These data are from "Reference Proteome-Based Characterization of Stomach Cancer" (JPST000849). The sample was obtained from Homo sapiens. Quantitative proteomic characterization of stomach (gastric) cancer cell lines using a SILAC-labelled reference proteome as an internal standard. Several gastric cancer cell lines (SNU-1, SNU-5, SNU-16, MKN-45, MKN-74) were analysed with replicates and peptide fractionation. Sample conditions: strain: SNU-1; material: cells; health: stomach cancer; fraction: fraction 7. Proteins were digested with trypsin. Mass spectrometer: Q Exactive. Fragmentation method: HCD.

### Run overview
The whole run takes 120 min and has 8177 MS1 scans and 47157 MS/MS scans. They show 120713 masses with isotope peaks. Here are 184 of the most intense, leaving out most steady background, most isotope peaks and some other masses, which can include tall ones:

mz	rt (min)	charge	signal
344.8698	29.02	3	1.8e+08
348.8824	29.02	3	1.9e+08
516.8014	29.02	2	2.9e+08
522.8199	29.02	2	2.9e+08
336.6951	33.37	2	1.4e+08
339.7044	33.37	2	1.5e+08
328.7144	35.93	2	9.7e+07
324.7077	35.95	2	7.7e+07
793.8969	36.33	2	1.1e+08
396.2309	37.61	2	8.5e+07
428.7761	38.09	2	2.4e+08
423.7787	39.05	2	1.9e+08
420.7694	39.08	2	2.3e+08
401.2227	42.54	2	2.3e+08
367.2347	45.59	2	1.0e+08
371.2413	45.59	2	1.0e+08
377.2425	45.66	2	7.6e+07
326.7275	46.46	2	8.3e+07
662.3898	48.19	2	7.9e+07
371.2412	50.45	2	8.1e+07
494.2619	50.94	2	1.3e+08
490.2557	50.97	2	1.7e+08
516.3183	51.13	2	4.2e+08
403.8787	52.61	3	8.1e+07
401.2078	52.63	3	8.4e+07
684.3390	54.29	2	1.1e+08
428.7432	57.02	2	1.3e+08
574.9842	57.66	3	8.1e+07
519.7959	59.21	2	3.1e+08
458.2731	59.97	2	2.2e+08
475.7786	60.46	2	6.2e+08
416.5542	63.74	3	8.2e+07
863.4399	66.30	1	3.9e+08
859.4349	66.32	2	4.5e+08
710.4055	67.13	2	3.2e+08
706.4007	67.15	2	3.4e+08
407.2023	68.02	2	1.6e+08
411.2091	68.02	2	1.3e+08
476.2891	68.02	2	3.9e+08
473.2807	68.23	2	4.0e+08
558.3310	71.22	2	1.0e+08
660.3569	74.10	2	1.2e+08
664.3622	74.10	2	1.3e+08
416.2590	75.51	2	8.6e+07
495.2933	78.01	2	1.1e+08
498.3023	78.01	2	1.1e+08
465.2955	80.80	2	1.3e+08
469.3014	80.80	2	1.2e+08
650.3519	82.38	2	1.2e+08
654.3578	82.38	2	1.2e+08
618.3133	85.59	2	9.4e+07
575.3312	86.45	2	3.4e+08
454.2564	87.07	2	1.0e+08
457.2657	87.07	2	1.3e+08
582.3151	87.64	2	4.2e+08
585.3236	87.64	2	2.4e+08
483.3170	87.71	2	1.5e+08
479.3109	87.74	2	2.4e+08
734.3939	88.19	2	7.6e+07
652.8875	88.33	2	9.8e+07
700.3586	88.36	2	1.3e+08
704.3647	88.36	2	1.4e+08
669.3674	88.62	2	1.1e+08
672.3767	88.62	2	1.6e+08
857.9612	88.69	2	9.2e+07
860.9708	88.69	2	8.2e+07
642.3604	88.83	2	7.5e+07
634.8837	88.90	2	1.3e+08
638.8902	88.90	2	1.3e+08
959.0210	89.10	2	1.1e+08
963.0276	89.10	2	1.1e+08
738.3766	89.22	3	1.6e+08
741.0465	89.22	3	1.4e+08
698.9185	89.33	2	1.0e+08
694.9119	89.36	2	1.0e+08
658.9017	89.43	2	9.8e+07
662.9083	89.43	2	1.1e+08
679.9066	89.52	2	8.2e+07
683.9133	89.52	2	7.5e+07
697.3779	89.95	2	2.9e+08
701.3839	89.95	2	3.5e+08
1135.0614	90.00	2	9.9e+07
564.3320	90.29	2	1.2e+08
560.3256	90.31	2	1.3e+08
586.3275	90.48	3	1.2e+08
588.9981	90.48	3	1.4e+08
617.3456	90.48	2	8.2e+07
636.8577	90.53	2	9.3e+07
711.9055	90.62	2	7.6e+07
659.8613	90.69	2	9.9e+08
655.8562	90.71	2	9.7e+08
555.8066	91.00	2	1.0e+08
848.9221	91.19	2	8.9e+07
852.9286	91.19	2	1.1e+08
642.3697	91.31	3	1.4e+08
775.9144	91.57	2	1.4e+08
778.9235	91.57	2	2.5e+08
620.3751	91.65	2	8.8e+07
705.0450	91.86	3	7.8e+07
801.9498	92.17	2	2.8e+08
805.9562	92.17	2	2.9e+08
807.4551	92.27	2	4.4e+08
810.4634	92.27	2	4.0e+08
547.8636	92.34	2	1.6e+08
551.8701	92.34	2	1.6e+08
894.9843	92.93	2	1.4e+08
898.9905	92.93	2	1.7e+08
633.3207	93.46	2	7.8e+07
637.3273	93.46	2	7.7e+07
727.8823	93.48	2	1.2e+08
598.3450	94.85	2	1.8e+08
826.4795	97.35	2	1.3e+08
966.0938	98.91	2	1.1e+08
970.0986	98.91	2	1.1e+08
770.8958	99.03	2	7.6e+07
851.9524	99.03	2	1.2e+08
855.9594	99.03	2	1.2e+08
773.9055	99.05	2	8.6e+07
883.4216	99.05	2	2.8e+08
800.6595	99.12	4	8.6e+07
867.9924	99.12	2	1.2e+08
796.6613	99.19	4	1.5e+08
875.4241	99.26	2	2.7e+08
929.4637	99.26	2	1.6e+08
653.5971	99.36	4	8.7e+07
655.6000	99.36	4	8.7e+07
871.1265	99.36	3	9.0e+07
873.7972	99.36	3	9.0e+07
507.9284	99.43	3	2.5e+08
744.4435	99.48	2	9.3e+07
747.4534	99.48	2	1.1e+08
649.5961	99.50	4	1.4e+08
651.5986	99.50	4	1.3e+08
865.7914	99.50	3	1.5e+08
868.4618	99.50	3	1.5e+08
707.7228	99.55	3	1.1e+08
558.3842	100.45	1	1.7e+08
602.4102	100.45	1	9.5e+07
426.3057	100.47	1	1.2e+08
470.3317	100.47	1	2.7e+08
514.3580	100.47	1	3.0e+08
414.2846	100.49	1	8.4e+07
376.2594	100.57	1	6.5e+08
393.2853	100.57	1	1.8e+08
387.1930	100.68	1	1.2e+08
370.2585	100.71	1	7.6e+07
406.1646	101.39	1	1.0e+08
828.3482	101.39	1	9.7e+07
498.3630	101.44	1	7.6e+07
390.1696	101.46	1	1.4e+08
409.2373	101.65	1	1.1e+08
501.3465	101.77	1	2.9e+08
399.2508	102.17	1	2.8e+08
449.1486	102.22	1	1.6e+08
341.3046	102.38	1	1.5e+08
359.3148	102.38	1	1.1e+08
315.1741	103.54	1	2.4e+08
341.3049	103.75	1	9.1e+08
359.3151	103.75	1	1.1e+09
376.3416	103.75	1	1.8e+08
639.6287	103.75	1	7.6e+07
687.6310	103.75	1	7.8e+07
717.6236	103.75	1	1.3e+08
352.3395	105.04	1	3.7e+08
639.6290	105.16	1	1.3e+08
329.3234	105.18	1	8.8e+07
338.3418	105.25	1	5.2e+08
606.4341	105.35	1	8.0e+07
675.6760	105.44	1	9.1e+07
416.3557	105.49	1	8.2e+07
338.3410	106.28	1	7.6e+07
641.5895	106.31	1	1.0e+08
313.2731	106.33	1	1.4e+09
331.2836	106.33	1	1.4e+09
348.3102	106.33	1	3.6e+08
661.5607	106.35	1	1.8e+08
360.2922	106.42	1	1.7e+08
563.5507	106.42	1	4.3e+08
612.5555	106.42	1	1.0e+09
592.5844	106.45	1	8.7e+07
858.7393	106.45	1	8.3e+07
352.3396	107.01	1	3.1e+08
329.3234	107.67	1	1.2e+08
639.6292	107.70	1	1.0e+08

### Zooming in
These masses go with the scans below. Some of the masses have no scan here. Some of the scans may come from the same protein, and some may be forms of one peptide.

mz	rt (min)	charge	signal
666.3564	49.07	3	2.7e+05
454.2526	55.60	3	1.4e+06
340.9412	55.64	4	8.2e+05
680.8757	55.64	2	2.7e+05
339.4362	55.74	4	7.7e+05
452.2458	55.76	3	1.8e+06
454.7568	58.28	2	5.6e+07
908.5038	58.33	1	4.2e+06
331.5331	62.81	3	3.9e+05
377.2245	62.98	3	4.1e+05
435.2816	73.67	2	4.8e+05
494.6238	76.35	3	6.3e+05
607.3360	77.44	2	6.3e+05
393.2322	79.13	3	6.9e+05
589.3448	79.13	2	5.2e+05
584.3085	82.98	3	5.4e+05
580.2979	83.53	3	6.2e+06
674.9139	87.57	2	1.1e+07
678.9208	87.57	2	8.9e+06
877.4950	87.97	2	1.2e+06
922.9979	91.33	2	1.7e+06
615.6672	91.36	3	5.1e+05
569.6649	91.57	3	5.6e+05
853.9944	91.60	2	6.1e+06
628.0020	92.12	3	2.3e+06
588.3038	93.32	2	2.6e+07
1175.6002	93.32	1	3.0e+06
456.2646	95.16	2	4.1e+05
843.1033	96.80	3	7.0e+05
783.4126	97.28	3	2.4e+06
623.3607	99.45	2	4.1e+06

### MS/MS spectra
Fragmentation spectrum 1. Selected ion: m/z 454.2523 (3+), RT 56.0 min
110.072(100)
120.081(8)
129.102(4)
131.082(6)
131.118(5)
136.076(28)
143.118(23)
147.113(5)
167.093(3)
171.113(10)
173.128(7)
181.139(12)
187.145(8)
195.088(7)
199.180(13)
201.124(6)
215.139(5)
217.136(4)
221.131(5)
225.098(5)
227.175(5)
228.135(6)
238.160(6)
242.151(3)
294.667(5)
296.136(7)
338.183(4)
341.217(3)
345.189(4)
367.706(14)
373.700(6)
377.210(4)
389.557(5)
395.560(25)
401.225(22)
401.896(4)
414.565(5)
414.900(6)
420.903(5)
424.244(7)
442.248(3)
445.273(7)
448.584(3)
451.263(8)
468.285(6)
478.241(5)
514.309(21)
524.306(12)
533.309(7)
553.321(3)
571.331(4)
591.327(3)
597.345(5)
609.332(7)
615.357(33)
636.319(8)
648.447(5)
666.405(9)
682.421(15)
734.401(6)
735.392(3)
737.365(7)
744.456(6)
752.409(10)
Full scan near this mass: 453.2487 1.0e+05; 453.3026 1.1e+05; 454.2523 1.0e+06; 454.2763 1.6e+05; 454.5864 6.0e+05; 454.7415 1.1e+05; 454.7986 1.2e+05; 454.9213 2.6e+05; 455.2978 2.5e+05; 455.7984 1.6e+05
Best match: TGHSLLHTLYGR(+6)
Certainty: firm
Runners-up: nothing close
From: Succinate dehydrogenase [ubiquinone] flavoprotein subunit, mitochondrial (SDHA, P31040)
Fragment matches: 181.139 = y1 +R(+6) | 238.160 = y2 +G | 401.225 = y3 +Y | 514.309 = y4 +L | 615.357 = y5 +T | 752.409 = y6 +H | 533.309 = y9++ +SLL | 296.136 = b3 +TGH | 609.332 = b6 +SLL | 373.700 = b7++ +H | 221.131 = y2-NH3 | 597.345 = y5-H2O | 734.401 = y6-H2O | 735.392 = y6-NH3 | 367.706 = y6-H2O++ | 424.244 = y7-H2O++ | 524.306 = y9-H2O++ | 478.241 = b5-H2O | 591.327 = b6-H2O | 131.082 = a2 | 448.584 = precursor-NH3+++ | 167.093 = int GH-CO | 173.128 = int SL-CO | 187.145 = int TL-CO | 195.088 = int GH | 199.180 = int LL-CO | 201.124 = int SL | 215.139 = int TL | 225.098 = int HS | 227.175 = int LL | 338.183 = int HSL | 451.263 = int HSLL | 110.072 = imm. H | 136.076 = imm. Y

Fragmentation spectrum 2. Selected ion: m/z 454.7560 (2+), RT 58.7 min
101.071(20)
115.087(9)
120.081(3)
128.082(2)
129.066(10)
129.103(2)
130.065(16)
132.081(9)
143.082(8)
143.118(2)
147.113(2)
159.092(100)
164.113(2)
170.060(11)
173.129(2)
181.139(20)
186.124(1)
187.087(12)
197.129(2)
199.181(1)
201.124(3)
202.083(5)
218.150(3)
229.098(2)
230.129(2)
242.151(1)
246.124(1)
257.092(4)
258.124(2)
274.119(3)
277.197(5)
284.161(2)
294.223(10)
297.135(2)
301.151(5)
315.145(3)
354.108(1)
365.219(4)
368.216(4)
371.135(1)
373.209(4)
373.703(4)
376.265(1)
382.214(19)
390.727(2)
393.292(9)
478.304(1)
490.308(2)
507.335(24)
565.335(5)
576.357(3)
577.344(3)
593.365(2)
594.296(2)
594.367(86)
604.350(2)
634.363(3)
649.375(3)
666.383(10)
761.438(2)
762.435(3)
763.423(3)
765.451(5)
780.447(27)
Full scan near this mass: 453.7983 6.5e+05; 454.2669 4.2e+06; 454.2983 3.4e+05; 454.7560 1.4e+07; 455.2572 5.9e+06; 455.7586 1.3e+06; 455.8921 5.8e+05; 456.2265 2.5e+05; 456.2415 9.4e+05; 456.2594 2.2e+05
Best match: GAWSNVLR(+6)
Certainty: firm
Runners-up: nothing close
From: ADP/ATP translocase 1 (SLC25A4, P12235) (or a close relative)
Fragment matches: 181.139 = y1 +R(+6) | 294.223 = y2 +L | 393.292 = y3 +V | 507.335 = y4 +N | 594.367 = y5 +S | 780.447 = y6 +W | 390.727 = y6++ | 129.066 = b2 +GA | 315.145 = b3 +W | 164.113 = y1-NH3 | 277.197 = y2-NH3 | 376.265 = y3-NH3 | 490.308 = y4-NH3 | 576.357 = y5-H2O | 577.344 = y5-NH3 | 762.435 = y6-H2O | 763.423 = y6-NH3 | 382.214 = y6-NH3++ | 297.135 = b3-H2O | 101.071 = a2 | 202.083 = int SN | 230.129 = int AW-CO | 246.124 = int WS-CO | 258.124 = int AW | 274.119 = int WS | 301.151 = int SNV | 159.092 = imm. W

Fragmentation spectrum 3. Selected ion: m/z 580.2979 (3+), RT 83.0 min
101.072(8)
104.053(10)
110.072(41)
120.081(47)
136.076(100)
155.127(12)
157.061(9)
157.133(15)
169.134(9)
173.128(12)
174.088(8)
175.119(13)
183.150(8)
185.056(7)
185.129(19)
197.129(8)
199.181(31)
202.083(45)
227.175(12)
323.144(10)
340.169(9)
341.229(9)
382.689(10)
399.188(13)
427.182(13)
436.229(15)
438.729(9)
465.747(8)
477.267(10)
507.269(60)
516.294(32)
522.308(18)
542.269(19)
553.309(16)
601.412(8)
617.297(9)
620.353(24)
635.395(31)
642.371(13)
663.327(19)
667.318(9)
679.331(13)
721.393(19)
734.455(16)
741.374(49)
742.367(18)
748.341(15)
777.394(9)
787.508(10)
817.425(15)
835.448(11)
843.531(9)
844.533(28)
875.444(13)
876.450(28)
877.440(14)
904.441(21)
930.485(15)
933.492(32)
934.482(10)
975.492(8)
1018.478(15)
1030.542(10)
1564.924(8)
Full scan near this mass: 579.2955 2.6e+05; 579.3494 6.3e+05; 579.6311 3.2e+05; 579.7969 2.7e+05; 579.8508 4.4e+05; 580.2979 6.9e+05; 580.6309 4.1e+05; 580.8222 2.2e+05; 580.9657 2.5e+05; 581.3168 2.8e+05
Best match: ALRPDMGYNTLANFR
Certainty: firm
Runners-up: nothing close
From: Serine/threonine-protein kinase Nek7 (NEK7, Q8TDX7)
Fragment matches: 175.119 = y1 +R | 436.229 = y3 +NF | 507.269 = y4 +A | 620.353 = y5 +L | 721.393 = y6 +T | 835.448 = y7 +N | 185.129 = b2 +AL | 341.229 = b3 +R | 553.309 = b5 +PD | 741.374 = b7 +MG | 904.441 = b8 +Y | 1018.478 = b9 +N | 817.425 = y7-H2O | 667.318 = b6-NH3 | 157.133 = a2 | 104.053 = imm. M | 120.081 = imm. F | 136.076 = imm. Y

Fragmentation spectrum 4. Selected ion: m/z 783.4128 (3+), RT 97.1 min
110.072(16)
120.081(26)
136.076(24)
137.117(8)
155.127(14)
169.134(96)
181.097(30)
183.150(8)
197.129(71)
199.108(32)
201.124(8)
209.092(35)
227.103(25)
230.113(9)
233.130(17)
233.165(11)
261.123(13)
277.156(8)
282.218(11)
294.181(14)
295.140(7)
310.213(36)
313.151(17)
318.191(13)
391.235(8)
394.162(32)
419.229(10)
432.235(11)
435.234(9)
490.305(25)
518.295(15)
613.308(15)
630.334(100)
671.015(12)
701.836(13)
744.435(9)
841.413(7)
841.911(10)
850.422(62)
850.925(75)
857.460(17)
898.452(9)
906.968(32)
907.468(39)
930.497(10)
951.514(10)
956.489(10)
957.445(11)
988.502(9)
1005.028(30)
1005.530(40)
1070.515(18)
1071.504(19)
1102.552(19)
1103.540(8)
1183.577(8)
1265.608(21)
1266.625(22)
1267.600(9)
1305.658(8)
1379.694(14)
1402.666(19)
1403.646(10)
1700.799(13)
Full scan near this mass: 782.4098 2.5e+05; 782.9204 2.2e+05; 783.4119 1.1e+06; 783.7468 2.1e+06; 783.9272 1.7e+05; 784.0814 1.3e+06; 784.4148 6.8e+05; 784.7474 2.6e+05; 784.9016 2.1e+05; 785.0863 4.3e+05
Best match: EPIPVLPTVHYNMGGIPTNYK(+8)
Certainty: firm
Runners-up: nothing close
From: Succinate dehydrogenase [ubiquinone] flavoprotein subunit, mitochondrial (SDHA, P31040)
Fragment matches: 155.127 = y1 +K(+8) | 318.191 = y2 +Y | 432.235 = y3 +N | 630.334 = y5 +PT | 857.460 = y8 +GGI | 988.502 = y9 +M | 1102.552 = y10 +N | 1265.608 = y11 +Y | 1402.666 = y12 +H | 701.836 = y12++ | 850.422 = y15++ +PTV | 906.968 = y16++ +L | 956.489 = y17++ +V | 1005.028 = y18++ +P | 227.103 = b2 +EP | 137.117 = y1-H2O | 613.308 = y5-NH3 | 841.413 = y15-H2O++ | 841.911 = y15-NH3++ | 898.452 = y16-NH3++ | 209.092 = b2-H2O | 419.229 = b4-H2O | 518.295 = b5-H2O | 199.108 = a2 | 169.134 = int PV-CO | 197.129 = int PV | 201.124 = int TV | 295.140 = int PTN-H2O | 310.213 = int IPV | 313.151 = int PTN | 435.234 = int PTVH | 110.072 = imm. H | 136.076 = imm. Y | 850.925 = y15++ iso1 | 907.468 = y16++ iso1 | 1005.530 = y18++ iso1

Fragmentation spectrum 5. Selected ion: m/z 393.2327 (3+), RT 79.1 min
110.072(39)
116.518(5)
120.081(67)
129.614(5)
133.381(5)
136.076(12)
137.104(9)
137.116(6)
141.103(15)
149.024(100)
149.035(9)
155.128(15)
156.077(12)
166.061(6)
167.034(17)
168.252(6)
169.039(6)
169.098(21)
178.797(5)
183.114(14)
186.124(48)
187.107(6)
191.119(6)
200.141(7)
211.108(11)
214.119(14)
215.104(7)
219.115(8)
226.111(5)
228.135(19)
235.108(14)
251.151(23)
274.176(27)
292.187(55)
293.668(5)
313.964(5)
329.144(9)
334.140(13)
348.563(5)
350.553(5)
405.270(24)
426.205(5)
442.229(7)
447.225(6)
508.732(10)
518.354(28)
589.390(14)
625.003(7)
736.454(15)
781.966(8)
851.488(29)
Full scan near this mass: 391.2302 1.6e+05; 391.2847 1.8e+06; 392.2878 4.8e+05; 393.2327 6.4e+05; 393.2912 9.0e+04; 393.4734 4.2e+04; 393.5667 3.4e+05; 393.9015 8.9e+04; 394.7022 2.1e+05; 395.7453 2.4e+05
Best match: LNVDFALIHK(+8)
Certainty: firm
Runners-up: nothing close
From: Ribose-phosphate pyrophosphokinase 1 (PRPS1, P60891) (or a close relative)
Fragment matches: 155.128 = y1 +K(+8) | 292.187 = y2 +H | 405.270 = y3 +I | 518.354 = y4 +L | 589.390 = y5 +A | 736.454 = y6 +F | 851.488 = y7 +D | 228.135 = b2 +LN | 442.229 = b4 +VD | 137.116 = y1-H2O | 274.176 = y2-H2O | 211.108 = b2-NH3 | 200.141 = a2 | 186.124 = int NV-CO | 187.107 = int VD-CO | 191.119 = int FA-CO | 214.119 = int NV | 215.104 = int VD | 219.115 = int FA | 251.151 = int IH | 329.144 = int NVD | 334.140 = int DFA | 447.225 = int DFAL | 110.072 = imm. H | 120.081 = imm. F

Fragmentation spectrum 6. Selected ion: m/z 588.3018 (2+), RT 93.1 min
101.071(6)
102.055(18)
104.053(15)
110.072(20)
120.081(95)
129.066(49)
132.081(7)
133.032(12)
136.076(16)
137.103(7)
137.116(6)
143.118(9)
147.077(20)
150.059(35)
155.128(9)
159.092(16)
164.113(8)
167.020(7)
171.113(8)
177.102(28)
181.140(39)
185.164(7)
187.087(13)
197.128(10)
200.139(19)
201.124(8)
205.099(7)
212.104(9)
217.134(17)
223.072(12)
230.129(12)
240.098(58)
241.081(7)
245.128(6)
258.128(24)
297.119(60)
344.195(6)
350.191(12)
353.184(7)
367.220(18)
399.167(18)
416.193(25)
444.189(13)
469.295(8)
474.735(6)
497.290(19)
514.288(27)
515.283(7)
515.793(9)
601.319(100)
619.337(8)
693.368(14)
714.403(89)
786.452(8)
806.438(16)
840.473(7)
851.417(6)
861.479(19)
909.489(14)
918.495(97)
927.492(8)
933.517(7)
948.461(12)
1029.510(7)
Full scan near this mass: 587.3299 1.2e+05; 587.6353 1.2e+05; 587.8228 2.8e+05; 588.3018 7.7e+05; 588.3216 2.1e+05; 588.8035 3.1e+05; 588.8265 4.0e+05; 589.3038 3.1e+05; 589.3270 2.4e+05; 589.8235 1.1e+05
Best match: EQGFLSFWR(+6)
Certainty: firm
Runners-up: nothing close
From: ADP/ATP translocase 1 (SLC25A4, P12235)
Fragment matches: 181.140 = y1 +R(+6) | 367.220 = y2 +W | 514.288 = y3 +F | 601.319 = y4 +S | 714.403 = y5 +L | 861.479 = y6 +F | 918.495 = y7 +G | 164.113 = y1-NH3 | 350.191 = y2-NH3 | 240.098 = b2-H2O | 241.081 = b2-NH3 | 297.119 = b3-H2O | 444.189 = b4-H2O | 102.055 = a1 | 177.102 = int GF-CO | 201.124 = int LS | 205.099 = int GF | 101.071 = imm. Q | 120.081 = imm. F | 159.092 = imm. W

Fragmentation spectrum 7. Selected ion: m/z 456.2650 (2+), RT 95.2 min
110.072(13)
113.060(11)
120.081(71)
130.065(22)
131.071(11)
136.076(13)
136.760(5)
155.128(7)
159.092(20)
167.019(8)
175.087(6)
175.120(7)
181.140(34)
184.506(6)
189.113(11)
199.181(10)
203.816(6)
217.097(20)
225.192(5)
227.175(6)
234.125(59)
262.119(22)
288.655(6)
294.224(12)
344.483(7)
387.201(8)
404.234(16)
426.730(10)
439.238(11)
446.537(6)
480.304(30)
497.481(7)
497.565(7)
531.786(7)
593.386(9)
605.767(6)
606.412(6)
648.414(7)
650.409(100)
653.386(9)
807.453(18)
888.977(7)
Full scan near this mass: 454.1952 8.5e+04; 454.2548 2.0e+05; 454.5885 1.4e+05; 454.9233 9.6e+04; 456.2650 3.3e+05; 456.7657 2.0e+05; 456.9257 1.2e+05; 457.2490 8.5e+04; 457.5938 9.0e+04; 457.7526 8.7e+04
Best match: NFGIWLR(+6)
Certainty: firm
Runners-up: nothing close
From: Large ribosomal subunit protein eL20 (RPL18A, Q02543)
Fragment matches: 181.140 = y1 +R(+6) | 294.224 = y2 +L | 480.304 = y3 +W | 593.386 = y4 +I | 650.409 = y5 +G | 262.119 = b2 +NF | 234.125 = a2 | 120.081 = imm. F | 159.092 = imm. W

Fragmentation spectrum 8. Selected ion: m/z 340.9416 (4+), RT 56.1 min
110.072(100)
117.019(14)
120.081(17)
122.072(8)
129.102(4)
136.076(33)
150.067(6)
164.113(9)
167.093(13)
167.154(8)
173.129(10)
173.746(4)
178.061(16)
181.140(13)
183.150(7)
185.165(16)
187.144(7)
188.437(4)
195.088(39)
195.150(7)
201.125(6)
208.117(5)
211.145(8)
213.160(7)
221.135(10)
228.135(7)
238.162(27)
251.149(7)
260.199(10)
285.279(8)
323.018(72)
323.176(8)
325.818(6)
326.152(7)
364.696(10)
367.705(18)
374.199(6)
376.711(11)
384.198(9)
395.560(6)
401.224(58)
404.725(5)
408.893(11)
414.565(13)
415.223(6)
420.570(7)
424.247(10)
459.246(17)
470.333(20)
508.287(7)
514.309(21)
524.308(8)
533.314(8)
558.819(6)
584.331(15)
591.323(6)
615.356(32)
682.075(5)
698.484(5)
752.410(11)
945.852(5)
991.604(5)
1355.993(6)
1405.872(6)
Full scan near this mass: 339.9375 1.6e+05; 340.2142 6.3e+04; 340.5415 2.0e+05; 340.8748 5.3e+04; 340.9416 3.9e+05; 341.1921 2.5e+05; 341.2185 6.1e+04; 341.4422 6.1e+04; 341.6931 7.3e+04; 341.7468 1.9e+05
The same neutral mass as scan 1, in a different charge state and at about the same time. Recurring here: that scan's y1, y2, y3, y4, y5, y6 and y9++.
Best match: TGHSLLHTLYGR(+6)
Certainty: firm
Runners-up: nothing close
From: Succinate dehydrogenase [ubiquinone] flavoprotein subunit, mitochondrial (SDHA, P31040)
Fragment matches: 181.140 = y1 +R(+6) | 238.162 = y2 +G | 401.224 = y3 +Y | 514.309 = y4 +L | 615.356 = y5 +T | 752.410 = y6 +H | 376.711 = y6++ | 533.314 = y9++ +SLL | 420.570 = y11+++ +GH | 164.113 = y1-NH3 | 221.135 = y2-NH3 | 384.198 = y3-NH3 | 367.705 = y6-H2O++ | 424.247 = y7-H2O++ | 524.308 = y9-H2O++ | 591.323 = b6-H2O | 364.696 = b7-H2O++ | 415.223 = b8-H2O++ | 167.093 = int GH-CO | 173.129 = int SL-CO | 195.088 = int GH | 201.125 = int SL | 251.149 = int LH | 110.072 = imm. H | 136.076 = imm. Y

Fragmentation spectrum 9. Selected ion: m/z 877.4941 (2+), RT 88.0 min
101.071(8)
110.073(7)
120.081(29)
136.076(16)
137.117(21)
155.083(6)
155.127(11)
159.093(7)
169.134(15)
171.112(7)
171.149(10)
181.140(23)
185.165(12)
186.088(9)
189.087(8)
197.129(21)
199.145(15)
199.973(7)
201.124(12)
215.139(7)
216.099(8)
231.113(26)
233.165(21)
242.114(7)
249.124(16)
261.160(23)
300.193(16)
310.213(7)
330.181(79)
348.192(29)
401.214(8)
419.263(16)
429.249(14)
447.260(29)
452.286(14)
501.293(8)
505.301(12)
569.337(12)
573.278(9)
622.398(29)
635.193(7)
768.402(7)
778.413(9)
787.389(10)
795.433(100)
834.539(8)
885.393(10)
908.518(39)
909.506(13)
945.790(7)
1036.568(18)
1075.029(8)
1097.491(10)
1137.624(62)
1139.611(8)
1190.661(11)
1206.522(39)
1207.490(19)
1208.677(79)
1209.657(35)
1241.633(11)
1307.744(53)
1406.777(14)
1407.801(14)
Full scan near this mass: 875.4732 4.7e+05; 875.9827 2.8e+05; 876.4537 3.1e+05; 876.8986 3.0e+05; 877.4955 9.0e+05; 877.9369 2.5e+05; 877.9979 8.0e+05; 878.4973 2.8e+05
Best match: FTVVVATQLPESTSLR(+6)
Certainty: firm
Runners-up: nothing close
From: NEDD8-activating enzyme E1 regulatory subunit (NAE1, Q13564)
Fragment matches: 181.140 = y1 +R(+6) | 569.337 = y5 | 795.433 = y7 +PE | 908.518 = y8 +L | 1036.568 = y9 +Q | 1137.624 = y10 +T | 249.124 = b2 +FT | 348.192 = b3 +V | 447.260 = b4 +V | 778.413 = y7-NH3 | 1190.661 = y11-H2O | 231.113 = b2-H2O | 330.181 = b3-H2O | 429.249 = b4-H2O | 171.112 = int VA | 171.149 = int VV-CO | 189.087 = int ST | 199.145 = int VV | 201.124 = int TV | 300.193 = int TVV | 101.071 = imm. Q | 120.081 = imm. F

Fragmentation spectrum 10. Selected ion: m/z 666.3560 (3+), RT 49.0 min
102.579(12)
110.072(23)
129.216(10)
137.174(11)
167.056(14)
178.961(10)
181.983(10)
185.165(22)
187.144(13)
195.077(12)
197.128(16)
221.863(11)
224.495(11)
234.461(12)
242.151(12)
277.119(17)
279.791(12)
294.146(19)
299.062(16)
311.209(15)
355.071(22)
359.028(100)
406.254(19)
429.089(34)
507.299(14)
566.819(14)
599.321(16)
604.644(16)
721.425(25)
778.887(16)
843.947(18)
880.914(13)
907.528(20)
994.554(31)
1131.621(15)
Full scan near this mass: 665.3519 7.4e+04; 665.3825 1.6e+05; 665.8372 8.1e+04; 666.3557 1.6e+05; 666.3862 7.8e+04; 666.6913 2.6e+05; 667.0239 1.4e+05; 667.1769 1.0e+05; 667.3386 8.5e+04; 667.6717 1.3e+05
Best match: NPVLQQDAHSSVTITPQR(+6)
Certainty: good
Runners-up: nothing close
From: CD276 antigen (CD276, Q5ZPR3)
Fragment matches: 406.254 = y3 +PQR(+6) | 507.299 = y4 +T | 721.425 = y6 +TI | 907.528 = y8 +SV | 994.554 = y9 +S | 1131.621 = y10 +H | 843.947 = y15++ | 778.887 = y14-NH3++ | 195.077 = b2-NH3 | 294.146 = b3-NH3 | 110.072 = imm. H

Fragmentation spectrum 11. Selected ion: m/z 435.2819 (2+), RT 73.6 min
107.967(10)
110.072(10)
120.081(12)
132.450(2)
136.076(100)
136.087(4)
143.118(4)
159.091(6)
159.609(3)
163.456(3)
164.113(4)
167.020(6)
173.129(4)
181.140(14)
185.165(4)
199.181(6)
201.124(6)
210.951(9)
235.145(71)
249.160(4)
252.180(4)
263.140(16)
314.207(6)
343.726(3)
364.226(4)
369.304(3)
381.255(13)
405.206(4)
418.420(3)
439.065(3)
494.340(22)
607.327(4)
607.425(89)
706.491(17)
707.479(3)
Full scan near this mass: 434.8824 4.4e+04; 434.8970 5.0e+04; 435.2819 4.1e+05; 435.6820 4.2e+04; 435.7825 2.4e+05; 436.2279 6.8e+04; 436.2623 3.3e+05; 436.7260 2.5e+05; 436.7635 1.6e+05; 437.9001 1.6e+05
Best match: YVLLSIR(+6)
Certainty: firm
Runners-up: nothing close
From: Prolyl endopeptidase (PREP, P48147)
Fragment matches: 181.140 = y1 +R(+6) | 381.255 = y3 +SI | 494.340 = y4 +L | 607.425 = y5 +L | 706.491 = y6 +V | 263.140 = b2 +YV | 164.113 = y1-NH3 | 364.226 = y3-NH3 | 235.145 = a2 | 173.129 = int LS-CO | 201.124 = int LS | 314.207 = int LLS | 136.076 = imm. Y

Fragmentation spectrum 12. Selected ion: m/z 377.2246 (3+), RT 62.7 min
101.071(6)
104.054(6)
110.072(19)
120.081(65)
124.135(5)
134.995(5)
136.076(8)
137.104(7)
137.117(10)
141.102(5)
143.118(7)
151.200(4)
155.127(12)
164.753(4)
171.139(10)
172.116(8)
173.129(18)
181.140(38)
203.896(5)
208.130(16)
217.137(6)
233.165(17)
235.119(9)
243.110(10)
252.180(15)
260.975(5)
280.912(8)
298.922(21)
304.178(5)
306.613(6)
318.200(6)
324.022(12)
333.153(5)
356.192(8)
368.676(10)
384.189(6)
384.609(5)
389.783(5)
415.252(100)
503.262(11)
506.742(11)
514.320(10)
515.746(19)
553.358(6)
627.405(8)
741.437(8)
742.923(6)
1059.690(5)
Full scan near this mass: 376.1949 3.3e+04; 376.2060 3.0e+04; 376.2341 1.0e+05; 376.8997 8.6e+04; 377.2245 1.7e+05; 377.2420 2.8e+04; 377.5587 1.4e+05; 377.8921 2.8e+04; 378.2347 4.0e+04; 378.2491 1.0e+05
Best match: FLQNLVPHR(+6)
Certainty: firm
Runners-up: nothing close
From: Fanconi anemia group I protein (FANCI, Q9NVI1)
Fragment matches: 181.140 = y1 +R(+6) | 318.200 = y2 +H | 415.252 = y3 +P | 208.130 = y3++ | 514.320 = y4 +V | 627.405 = y5 +L | 503.262 = b4 | 233.165 = a2 | 235.119 = int PH | 243.110 = int QN | 356.192 = int LQN | 101.071 = imm. Q | 110.072 = imm. H | 120.081 = imm. F

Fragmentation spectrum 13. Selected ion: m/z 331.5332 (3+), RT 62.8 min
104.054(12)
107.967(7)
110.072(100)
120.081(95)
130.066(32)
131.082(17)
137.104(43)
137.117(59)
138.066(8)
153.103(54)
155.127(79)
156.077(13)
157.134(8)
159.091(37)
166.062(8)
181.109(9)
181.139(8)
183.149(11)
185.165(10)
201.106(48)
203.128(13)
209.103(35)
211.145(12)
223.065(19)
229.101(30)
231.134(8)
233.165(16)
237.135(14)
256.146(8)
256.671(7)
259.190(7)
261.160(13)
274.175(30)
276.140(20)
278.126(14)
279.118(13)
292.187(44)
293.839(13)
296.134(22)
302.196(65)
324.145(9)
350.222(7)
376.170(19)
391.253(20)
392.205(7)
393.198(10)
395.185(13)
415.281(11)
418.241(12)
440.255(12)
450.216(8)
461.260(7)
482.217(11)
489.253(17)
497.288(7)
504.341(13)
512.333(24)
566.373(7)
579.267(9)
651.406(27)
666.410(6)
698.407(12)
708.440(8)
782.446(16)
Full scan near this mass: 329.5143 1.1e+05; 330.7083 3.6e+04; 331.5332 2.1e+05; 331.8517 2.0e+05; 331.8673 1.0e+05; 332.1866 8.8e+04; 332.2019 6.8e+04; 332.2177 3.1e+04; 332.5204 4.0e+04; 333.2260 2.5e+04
Best match: IPMFIVHK(+8)
Certainty: firm
Runners-up: nothing close
From: Prolyl endopeptidase (PREP, P48147)
Fragment matches: 155.127 = y1 +K(+8) | 292.187 = y2 +H | 391.253 = y3 +V | 504.341 = y4 +I | 651.406 = y5 +F | 782.446 = y6 +M | 440.255 = y7++ +P | 293.839 = y7+++ | 211.145 = b2 +IP | 489.253 = b4 +MF | 137.117 = y1-H2O | 274.175 = y2-H2O | 183.149 = a2 | 461.260 = a4 | 350.222 = int IVH | 376.170 = int PMF | 497.288 = int FIVH | 104.054 = imm. M | 110.072 = imm. H | 120.081 = imm. F

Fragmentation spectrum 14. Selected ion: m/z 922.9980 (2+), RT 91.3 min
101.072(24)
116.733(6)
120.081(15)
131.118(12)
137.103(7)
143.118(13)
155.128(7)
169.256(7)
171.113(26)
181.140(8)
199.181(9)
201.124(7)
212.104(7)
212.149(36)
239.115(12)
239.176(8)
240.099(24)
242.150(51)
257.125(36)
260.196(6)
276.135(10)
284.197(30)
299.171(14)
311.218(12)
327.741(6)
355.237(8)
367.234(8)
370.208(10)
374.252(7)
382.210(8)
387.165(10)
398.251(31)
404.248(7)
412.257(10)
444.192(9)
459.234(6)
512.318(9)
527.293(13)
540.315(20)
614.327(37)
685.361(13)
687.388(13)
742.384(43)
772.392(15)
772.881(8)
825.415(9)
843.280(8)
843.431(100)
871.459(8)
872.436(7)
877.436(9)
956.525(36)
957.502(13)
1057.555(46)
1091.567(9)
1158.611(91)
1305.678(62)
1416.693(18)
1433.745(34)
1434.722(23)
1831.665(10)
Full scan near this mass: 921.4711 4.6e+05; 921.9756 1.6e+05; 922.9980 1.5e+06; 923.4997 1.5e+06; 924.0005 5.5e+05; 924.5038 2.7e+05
Best match: GLIQQFTTITGASESVGK(+8)
Certainty: firm
Runners-up: nothing close
From: UBX domain-containing protein 7 (UBXN7, O94888)
Fragment matches: 155.128 = y1 +K(+8) | 212.149 = y2 +G | 311.218 = y3 +V | 398.251 = y4 +S | 527.293 = y5 +E | 614.327 = y6 +S | 685.361 = y7 +A | 742.384 = y8 +G | 843.431 = y9 +T | 956.525 = y10 +I | 1057.555 = y11 +T | 1158.611 = y12 +T | 1305.678 = y13 +F | 1433.745 = y14 +Q | 171.113 = b2 +GL | 284.197 = b3 +I | 412.257 = b4 +Q | 540.315 = b5 +Q | 687.388 = b6 +F | 825.415 = y9-H2O | 772.392 = y15-H2O++ | 772.881 = y15-NH3++ | 871.459 = b8-H2O | 143.118 = a2 | 512.318 = a5 | 242.150 = int IQ | 257.125 = int QQ | 276.135 = int QF | 355.237 = int LIQ | 370.208 = int IQQ | 101.072 = imm. Q | 120.081 = imm. F

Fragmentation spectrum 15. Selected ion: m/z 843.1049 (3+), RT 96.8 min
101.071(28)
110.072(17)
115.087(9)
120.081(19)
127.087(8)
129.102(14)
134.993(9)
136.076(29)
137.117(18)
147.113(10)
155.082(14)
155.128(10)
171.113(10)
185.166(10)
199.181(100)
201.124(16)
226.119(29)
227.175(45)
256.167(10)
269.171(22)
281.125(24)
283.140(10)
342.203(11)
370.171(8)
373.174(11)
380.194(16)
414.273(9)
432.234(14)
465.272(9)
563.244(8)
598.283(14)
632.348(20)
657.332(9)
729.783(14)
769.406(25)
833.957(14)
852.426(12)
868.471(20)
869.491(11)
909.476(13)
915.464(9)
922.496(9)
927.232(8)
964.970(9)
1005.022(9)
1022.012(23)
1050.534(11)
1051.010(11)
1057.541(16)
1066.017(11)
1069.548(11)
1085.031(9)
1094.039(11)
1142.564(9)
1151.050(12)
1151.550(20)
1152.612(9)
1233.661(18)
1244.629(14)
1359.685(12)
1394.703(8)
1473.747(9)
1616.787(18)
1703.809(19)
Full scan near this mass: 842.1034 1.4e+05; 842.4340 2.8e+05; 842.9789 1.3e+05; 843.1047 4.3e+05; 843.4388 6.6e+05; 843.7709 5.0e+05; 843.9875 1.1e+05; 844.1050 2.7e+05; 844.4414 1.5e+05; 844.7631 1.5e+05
Best match: IIDSGPQLSGSLDYNVVHSLYNK(+8)
Certainty: firm
Runners-up: nothing close
From: Protein FAM91A1 (FAM91A1, Q658Y4)
Fragment matches: 155.128 = y1 +K(+8) | 269.171 = y2 +N | 432.234 = y3 +Y | 632.348 = y5 +SL | 769.406 = y6 +H | 868.471 = y7 +V | 1244.629 = y10 +YNV | 1359.685 = y11 +D | 1616.787 = y14 +GSL | 852.426 = y15++ +S | 1151.050 = y21++ | 227.175 = b2 +II | 342.203 = b3 +D | 137.117 = y1-H2O | 1085.031 = y20-NH3++ | 1142.564 = y21-NH3++ | 199.181 = a2 | 283.140 = int GPQ | 370.171 = int SGPQ | 373.174 = int IDSG | 101.071 = imm. Q | 110.072 = imm. H | 136.076 = imm. Y | 1151.550 = y21++ iso1

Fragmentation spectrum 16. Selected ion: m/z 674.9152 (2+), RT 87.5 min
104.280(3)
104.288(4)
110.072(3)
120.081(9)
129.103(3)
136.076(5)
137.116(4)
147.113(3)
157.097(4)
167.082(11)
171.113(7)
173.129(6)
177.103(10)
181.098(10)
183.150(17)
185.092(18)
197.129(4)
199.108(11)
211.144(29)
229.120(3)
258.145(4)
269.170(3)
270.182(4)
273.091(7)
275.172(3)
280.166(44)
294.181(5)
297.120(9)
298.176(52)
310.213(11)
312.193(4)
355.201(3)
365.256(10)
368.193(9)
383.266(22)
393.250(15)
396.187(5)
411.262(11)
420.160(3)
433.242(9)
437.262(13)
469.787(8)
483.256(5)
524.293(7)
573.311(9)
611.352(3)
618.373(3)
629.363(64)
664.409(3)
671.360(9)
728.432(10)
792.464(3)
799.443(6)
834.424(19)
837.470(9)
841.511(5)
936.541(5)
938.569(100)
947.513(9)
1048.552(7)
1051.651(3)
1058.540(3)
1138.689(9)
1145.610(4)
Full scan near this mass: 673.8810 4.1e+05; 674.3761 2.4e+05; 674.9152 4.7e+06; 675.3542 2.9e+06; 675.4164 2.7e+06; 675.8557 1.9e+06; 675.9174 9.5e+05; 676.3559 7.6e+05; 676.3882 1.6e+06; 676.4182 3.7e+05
Best match: LPSIPLVPVSAQK
Certainty: firm
Runners-up: nothing close
From: Mitochondrial import receptor subunit TOM34 (TOMM34, Q15785)
Fragment matches: 147.113 = y1 +K | 275.172 = y2 +Q | 433.242 = y4 +SA | 629.363 = y6 +PV | 728.432 = y7 +V | 841.511 = y8 +L | 938.569 = y9 +P | 469.787 = y9++ | 1051.651 = y10 +I | 1138.689 = y11 +S | 618.373 = y12++ +P | 211.144 = b2 +LP | 298.176 = b3 +S | 411.262 = b4 +I | 129.103 = y1-H2O | 258.145 = y2-NH3 | 611.352 = y6-H2O | 280.166 = b3-H2O | 393.250 = b4-H2O | 183.150 = a2 | 270.182 = a3 | 383.266 = a4 | 157.097 = int PS-CO | 167.082 = int PS-H2O | 185.092 = int PS | 197.129 = int VP | 310.213 = int PLV | 355.201 = int PVSA | 483.256 = int PVSAQ

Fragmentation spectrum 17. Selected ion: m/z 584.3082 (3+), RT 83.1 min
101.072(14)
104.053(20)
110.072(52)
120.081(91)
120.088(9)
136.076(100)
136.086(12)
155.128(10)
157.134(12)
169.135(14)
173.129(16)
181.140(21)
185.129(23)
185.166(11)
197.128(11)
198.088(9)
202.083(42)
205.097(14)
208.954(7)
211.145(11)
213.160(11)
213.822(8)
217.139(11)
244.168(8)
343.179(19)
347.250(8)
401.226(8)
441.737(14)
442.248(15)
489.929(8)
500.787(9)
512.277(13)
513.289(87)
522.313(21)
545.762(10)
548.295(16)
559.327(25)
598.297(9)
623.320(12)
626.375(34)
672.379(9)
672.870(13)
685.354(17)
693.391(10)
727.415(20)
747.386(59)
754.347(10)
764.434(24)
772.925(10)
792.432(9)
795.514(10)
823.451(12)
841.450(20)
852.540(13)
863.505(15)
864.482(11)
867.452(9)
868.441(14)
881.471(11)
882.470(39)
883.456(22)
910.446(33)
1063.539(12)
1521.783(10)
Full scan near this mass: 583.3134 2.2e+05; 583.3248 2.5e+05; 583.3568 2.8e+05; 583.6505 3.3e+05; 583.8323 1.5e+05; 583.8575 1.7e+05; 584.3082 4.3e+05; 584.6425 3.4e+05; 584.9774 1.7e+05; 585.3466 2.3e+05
Best match: ALR(+6)PDMGYNTLANFR(+6)
Certainty: firm
Runners-up: nothing close
From: Serine/threonine-protein kinase Nek7 (NEK7, Q8TDX7)
Fragment matches: 181.140 = y1 +R(+6) | 442.248 = y3 +NF | 513.289 = y4 +A | 626.375 = y5 +L | 727.415 = y6 +T | 841.450 = y7 +N | 185.129 = b2 +AL | 347.250 = b3 +R(+6) | 559.327 = b5 +PD | 747.386 = b7 +MG | 910.446 = b8 +Y | 823.451 = y7-H2O | 157.134 = a2 | 104.053 = imm. M | 120.081 = imm. F | 136.076 = imm. Y

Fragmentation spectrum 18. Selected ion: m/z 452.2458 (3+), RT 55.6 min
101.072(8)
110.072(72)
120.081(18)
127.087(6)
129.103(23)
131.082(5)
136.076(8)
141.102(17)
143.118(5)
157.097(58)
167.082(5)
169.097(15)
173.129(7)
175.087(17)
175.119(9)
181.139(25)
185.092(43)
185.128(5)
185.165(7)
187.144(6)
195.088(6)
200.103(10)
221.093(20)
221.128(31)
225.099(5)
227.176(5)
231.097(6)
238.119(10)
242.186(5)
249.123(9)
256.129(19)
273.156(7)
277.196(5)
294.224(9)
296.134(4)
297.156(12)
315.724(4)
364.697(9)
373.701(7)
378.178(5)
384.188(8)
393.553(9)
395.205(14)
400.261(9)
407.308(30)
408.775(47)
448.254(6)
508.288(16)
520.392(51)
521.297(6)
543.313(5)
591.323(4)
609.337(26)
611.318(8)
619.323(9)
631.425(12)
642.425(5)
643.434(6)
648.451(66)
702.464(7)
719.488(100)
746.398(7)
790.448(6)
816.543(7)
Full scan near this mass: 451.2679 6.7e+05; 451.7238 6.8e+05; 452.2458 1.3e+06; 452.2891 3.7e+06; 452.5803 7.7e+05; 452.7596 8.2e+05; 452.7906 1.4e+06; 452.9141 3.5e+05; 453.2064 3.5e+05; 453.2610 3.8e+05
Compared with scan 1, this peptide measures about 6.02 Da lighter. Recurring here: scan 1's b3, b6 and b7++. Shifted by that mass: that scan's y1 to 175.119, y3 to 395.205, y4 to 508.288.
Best match: TGHSLLHTLYGR
Certainty: firm
Runners-up: nothing close
From: Succinate dehydrogenase [ubiquinone] flavoprotein subunit, mitochondrial (SDHA, P31040)
Fragment matches: 175.119 = y1 +R | 395.205 = y3 +YG | 508.288 = y4 +L | 296.134 = b3 +TGH | 609.337 = b6 +SLL | 746.398 = b7 +H | 373.701 = b7++ | 378.178 = y3-NH3 | 521.297 = y9-H2O++ | 591.323 = b6-H2O | 364.697 = b7-H2O++ | 131.082 = a2 | 110.072 = imm. H | 136.076 = imm. Y

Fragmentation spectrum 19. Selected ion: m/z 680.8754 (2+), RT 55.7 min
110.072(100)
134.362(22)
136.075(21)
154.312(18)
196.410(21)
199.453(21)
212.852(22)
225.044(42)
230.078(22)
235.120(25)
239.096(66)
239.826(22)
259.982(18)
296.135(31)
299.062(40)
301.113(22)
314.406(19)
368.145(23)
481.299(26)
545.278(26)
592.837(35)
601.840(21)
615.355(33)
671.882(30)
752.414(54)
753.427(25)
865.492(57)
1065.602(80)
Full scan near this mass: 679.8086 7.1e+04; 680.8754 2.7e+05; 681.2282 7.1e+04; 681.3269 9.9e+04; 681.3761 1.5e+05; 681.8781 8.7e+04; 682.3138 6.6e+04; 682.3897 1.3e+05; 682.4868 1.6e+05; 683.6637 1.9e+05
The same neutral mass as scan 1, in a different charge state and at about the same time. Recurring here: scan 1's b3, y5 and y6.
Best match: TGHSLLHTLYGR(+6)
Certainty: good
Runners-up: nothing close
From: Succinate dehydrogenase [ubiquinone] flavoprotein subunit, mitochondrial (SDHA, P31040)
Fragment matches: 615.355 = y5 | 752.414 = y6 +H | 865.492 = y7 +L | 601.840 = y10++ +HSL | 296.135 = b3 +TGH | 592.837 = y10-H2O++ | 110.072 = imm. H | 136.075 = imm. Y

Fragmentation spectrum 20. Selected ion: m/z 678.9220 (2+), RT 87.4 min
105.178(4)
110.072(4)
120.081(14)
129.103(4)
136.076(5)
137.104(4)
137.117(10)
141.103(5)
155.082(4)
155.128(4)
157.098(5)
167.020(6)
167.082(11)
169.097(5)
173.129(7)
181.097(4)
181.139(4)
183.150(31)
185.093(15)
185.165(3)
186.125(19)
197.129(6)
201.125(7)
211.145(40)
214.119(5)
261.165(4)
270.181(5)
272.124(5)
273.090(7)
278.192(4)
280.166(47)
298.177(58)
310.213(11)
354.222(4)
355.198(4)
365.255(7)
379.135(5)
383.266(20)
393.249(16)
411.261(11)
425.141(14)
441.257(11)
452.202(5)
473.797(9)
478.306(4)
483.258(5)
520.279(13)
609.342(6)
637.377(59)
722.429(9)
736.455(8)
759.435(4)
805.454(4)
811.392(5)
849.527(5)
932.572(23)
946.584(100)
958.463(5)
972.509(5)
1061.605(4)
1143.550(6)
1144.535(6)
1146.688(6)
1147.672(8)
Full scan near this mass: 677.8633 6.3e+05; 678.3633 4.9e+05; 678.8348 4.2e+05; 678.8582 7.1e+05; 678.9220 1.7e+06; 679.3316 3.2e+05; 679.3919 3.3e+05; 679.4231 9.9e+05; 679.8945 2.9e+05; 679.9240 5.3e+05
Compared with scan 16, the neutral mass is about 8.01 Da heavier. The peaks in common include that scan's b2, b3 and b4. Shifted by that mass: that scan's y1 to 155.128, y4 to 441.257, y6 to 637.377, y7 to 736.455, y8 to 849.527.
Best match: LPSIPLVPVSAQK(+8)
Certainty: firm
Runners-up: nothing close
From: Mitochondrial import receptor subunit TOM34 (TOMM34, Q15785)
Fragment matches: 155.128 = y1 +K(+8) | 354.222 = y3 +AQ | 441.257 = y4 +S | 637.377 = y6 +PV | 736.455 = y7 +V | 849.527 = y8 +L | 946.584 = y9 +P | 473.797 = y9++ | 1146.688 = y11 +SI | 211.145 = b2 +LP | 298.177 = b3 +S | 411.261 = b4 +I | 137.117 = y1-H2O | 280.166 = b3-H2O | 393.249 = b4-H2O | 183.150 = a2 | 270.181 = a3 | 383.266 = a4 | 157.098 = int PS-CO | 167.082 = int PS-H2O | 173.129 = int SI-CO | 185.093 = int PS | 197.129 = int VP | 201.125 = int SI | 310.213 = int PLV | 355.198 = int PVSA | 483.258 = int PVSAQ

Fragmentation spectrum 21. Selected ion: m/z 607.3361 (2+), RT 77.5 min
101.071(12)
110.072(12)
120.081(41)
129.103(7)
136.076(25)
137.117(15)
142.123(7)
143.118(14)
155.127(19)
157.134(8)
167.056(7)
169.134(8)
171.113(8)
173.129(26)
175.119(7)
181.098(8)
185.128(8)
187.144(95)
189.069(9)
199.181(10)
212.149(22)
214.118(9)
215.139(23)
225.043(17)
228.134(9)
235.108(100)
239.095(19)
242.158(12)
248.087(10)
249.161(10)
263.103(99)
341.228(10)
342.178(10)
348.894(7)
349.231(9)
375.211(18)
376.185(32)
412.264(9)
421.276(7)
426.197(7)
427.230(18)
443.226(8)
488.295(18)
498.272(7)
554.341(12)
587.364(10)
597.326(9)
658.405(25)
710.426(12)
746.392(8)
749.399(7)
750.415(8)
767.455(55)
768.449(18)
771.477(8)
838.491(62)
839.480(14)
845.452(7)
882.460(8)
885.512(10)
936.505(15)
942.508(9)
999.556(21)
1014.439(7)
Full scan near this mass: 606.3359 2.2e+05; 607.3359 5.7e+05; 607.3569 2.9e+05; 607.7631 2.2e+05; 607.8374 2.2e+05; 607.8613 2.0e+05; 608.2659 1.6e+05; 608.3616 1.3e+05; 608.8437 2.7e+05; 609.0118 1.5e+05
Best match: DFLAGGVAAAVSK(+8)
Certainty: firm
Runners-up: nothing close
From: ADP/ATP translocase 1 (SLC25A4, P12235)
Fragment matches: 155.127 = y1 +K(+8) | 242.158 = y2 +S | 341.228 = y3 +V | 412.264 = y4 +A | 554.341 = y6 +AA | 710.426 = y8 +GV | 767.455 = y9 +G | 838.491 = y10 +A | 263.103 = b2 +DF | 376.185 = b3 +L | 137.117 = y1-H2O | 750.415 = y9-NH3 | 235.108 = a2 | 143.118 = int VA-CO | 157.134 = int LA-CO | 171.113 = int VA | 185.128 = int LA | 214.118 = int GGV | 228.134 = int GVA | 120.081 = imm. F

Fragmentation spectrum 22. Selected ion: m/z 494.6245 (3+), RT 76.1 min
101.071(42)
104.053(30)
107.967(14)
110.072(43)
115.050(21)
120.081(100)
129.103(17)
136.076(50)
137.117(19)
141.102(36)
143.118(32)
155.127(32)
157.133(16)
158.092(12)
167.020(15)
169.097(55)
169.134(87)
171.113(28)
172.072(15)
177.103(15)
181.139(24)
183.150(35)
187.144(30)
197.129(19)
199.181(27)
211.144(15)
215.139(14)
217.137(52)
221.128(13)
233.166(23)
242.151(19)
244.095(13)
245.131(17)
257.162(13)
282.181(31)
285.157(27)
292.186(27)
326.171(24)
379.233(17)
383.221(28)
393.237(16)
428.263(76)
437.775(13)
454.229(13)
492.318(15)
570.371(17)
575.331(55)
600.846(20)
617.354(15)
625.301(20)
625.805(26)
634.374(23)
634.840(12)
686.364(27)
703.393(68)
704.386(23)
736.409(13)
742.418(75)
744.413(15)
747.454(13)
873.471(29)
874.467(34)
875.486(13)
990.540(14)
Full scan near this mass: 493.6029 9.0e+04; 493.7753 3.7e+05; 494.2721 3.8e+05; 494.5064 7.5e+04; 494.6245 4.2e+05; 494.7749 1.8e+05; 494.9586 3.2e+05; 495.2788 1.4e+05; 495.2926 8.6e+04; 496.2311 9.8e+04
Best match: PALPLDQLQITHK(+8)
Certainty: firm
Runners-up: nothing close
From: Activating signal cointegrator 1 complex subunit 2 (ASCC2, Q9H1I8)
Fragment matches: 155.127 = y1 +K(+8) | 292.186 = y2 +H | 393.237 = y3 +T | 634.374 = y5 +QI | 747.454 = y6 +L | 990.540 = y8 +DQ | 600.846 = y10++ +PL | 169.097 = b2 +PA | 282.181 = b3 +L | 379.233 = b4 +P | 492.318 = b5 +L | 137.117 = y1-H2O | 617.354 = y5-NH3 | 141.102 = a2 | 101.071 = imm. Q | 110.072 = imm. H

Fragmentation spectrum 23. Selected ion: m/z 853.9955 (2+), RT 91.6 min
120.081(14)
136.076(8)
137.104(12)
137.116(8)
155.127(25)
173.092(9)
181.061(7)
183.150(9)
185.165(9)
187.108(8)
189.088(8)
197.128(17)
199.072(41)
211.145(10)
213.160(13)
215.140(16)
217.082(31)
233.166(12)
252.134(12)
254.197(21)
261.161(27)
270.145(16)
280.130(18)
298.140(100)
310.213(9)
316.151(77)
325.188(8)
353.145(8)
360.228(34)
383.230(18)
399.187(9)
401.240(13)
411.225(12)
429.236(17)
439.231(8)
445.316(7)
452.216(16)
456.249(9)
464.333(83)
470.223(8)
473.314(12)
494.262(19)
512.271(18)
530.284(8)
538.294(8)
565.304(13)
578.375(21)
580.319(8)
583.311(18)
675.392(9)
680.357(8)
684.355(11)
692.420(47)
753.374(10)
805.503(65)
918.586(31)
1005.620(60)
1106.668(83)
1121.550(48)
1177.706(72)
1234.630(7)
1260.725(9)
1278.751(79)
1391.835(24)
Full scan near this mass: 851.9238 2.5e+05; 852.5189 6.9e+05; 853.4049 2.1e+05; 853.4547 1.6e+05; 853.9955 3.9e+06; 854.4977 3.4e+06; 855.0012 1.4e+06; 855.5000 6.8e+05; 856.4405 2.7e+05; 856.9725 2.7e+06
Best match: ESVLTATSILNNPIVK(+8)
Certainty: firm
Runners-up: nothing close
From: DBIRD complex subunit ZNF326 (ZNF326, Q5BKZ1)
Fragment matches: 155.127 = y1 +K(+8) | 254.197 = y2 +V | 464.333 = y4 +PI | 578.375 = y5 +N | 692.420 = y6 +N | 805.503 = y7 +L | 918.586 = y8 +I | 1005.620 = y9 +S | 1106.668 = y10 +T | 1177.706 = y11 +A | 1278.751 = y12 +T | 1391.835 = y13 +L | 217.082 = b2 +ES | 316.151 = b3 +V | 429.236 = b4 +L | 530.284 = b5 +T | 137.116 = y1-H2O | 675.392 = y6-NH3 | 199.072 = b2-H2O | 298.140 = b3-H2O | 411.225 = b4-H2O | 512.271 = b5-H2O | 583.311 = b6-H2O | 684.355 = b7-H2O | 189.088 = a2 | 401.240 = a4 | 173.092 = int TA | 183.150 = int PI-CO | 185.165 = int VL-CO | 187.108 = int SV | 197.128 = int LT-H2O | 211.145 = int PI | 213.160 = int VL | 215.140 = int LT | 310.213 = int PIV | 325.188 = int NPI | 439.231 = int LNNP

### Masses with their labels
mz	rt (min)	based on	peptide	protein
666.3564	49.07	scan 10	NPVLQQDAHSSVTITPQR(+6)	CD276
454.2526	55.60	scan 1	TGHSLLHTLYGR(+6)	SDHA
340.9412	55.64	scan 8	TGHSLLHTLYGR(+6)	SDHA
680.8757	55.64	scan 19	TGHSLLHTLYGR(+6)	SDHA
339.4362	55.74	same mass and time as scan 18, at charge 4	TGHSLLHTLYGR	SDHA
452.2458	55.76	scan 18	TGHSLLHTLYGR	SDHA
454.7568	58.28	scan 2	GAWSNVLR(+6)	SLC25A4 (or a close relative)
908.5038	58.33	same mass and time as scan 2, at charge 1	GAWSNVLR(+6)	SLC25A4 (or a close relative)
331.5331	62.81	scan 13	IPMFIVHK(+8)	PREP
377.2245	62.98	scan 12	FLQNLVPHR(+6)	FANCI
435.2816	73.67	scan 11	YVLLSIR(+6)	PREP
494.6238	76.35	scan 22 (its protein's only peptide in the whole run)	PALPLDQLQITHK(+8)	ASCC2 (rests on one peptide)
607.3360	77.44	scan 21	DFLAGGVAAAVSK(+8)	SLC25A4
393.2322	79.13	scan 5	LNVDFALIHK(+8)	PRPS1 (or a close relative)
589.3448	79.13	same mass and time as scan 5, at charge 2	LNVDFALIHK(+8)	PRPS1 (or a close relative)
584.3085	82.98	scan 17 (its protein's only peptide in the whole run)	ALR(+6)PDMGYNTLANFR(+6)	NEK7 (rests on one peptide)
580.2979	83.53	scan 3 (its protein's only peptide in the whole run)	ALRPDMGYNTLANFR	NEK7 (rests on one peptide)
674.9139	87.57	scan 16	LPSIPLVPVSAQK	TOMM34
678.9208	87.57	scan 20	LPSIPLVPVSAQK(+8)	TOMM34
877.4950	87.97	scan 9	FTVVVATQLPESTSLR(+6)	NAE1
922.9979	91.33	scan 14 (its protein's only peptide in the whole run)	GLIQQFTTITGASESVGK(+8)	UBXN7 (rests on one peptide)
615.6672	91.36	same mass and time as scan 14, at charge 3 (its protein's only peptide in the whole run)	GLIQQFTTITGASESVGK(+8)	UBXN7 (rests on one peptide)
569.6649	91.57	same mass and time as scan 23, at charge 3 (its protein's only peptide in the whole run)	ESVLTATSILNNPIVK(+8)	ZNF326 (rests on one peptide)
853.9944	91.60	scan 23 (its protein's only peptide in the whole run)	ESVLTATSILNNPIVK(+8)	ZNF326 (rests on one peptide)
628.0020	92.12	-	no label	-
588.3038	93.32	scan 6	EQGFLSFWR(+6)	SLC25A4
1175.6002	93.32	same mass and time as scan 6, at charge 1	EQGFLSFWR(+6)	SLC25A4
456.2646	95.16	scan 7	NFGIWLR(+6)	RPL18A
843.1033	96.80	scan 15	IIDSGPQLSGSLDYNVVHSLYNK(+8)	FAM91A1
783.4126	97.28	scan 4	EPIPVLPTVHYNMGGIPTNYK(+8)	SDHA
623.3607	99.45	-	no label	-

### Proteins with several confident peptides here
- Scans 1, 4, 8, 18 and 19: 2 peptides of Succinate dehydrogenase [ubiquinone] flavoprotein subunit, mitochondrial (SDHA, P31040). These scans cover residues 196-207 and 398-418 of its 664 residues.
- Scans 2, 6 and 21: 3 peptides of ADP/ATP translocase 1 (SLC25A4, P12235). These scans cover residues 11-23, 64-72 and 273-280 of its 298 residues. 1 of the peptides could also come from a close relative.
- Scans 11 and 13: 2 peptides of Prolyl endopeptidase (PREP, P48147). These scans cover residues 246-252 and 450-457 of its 710 residues.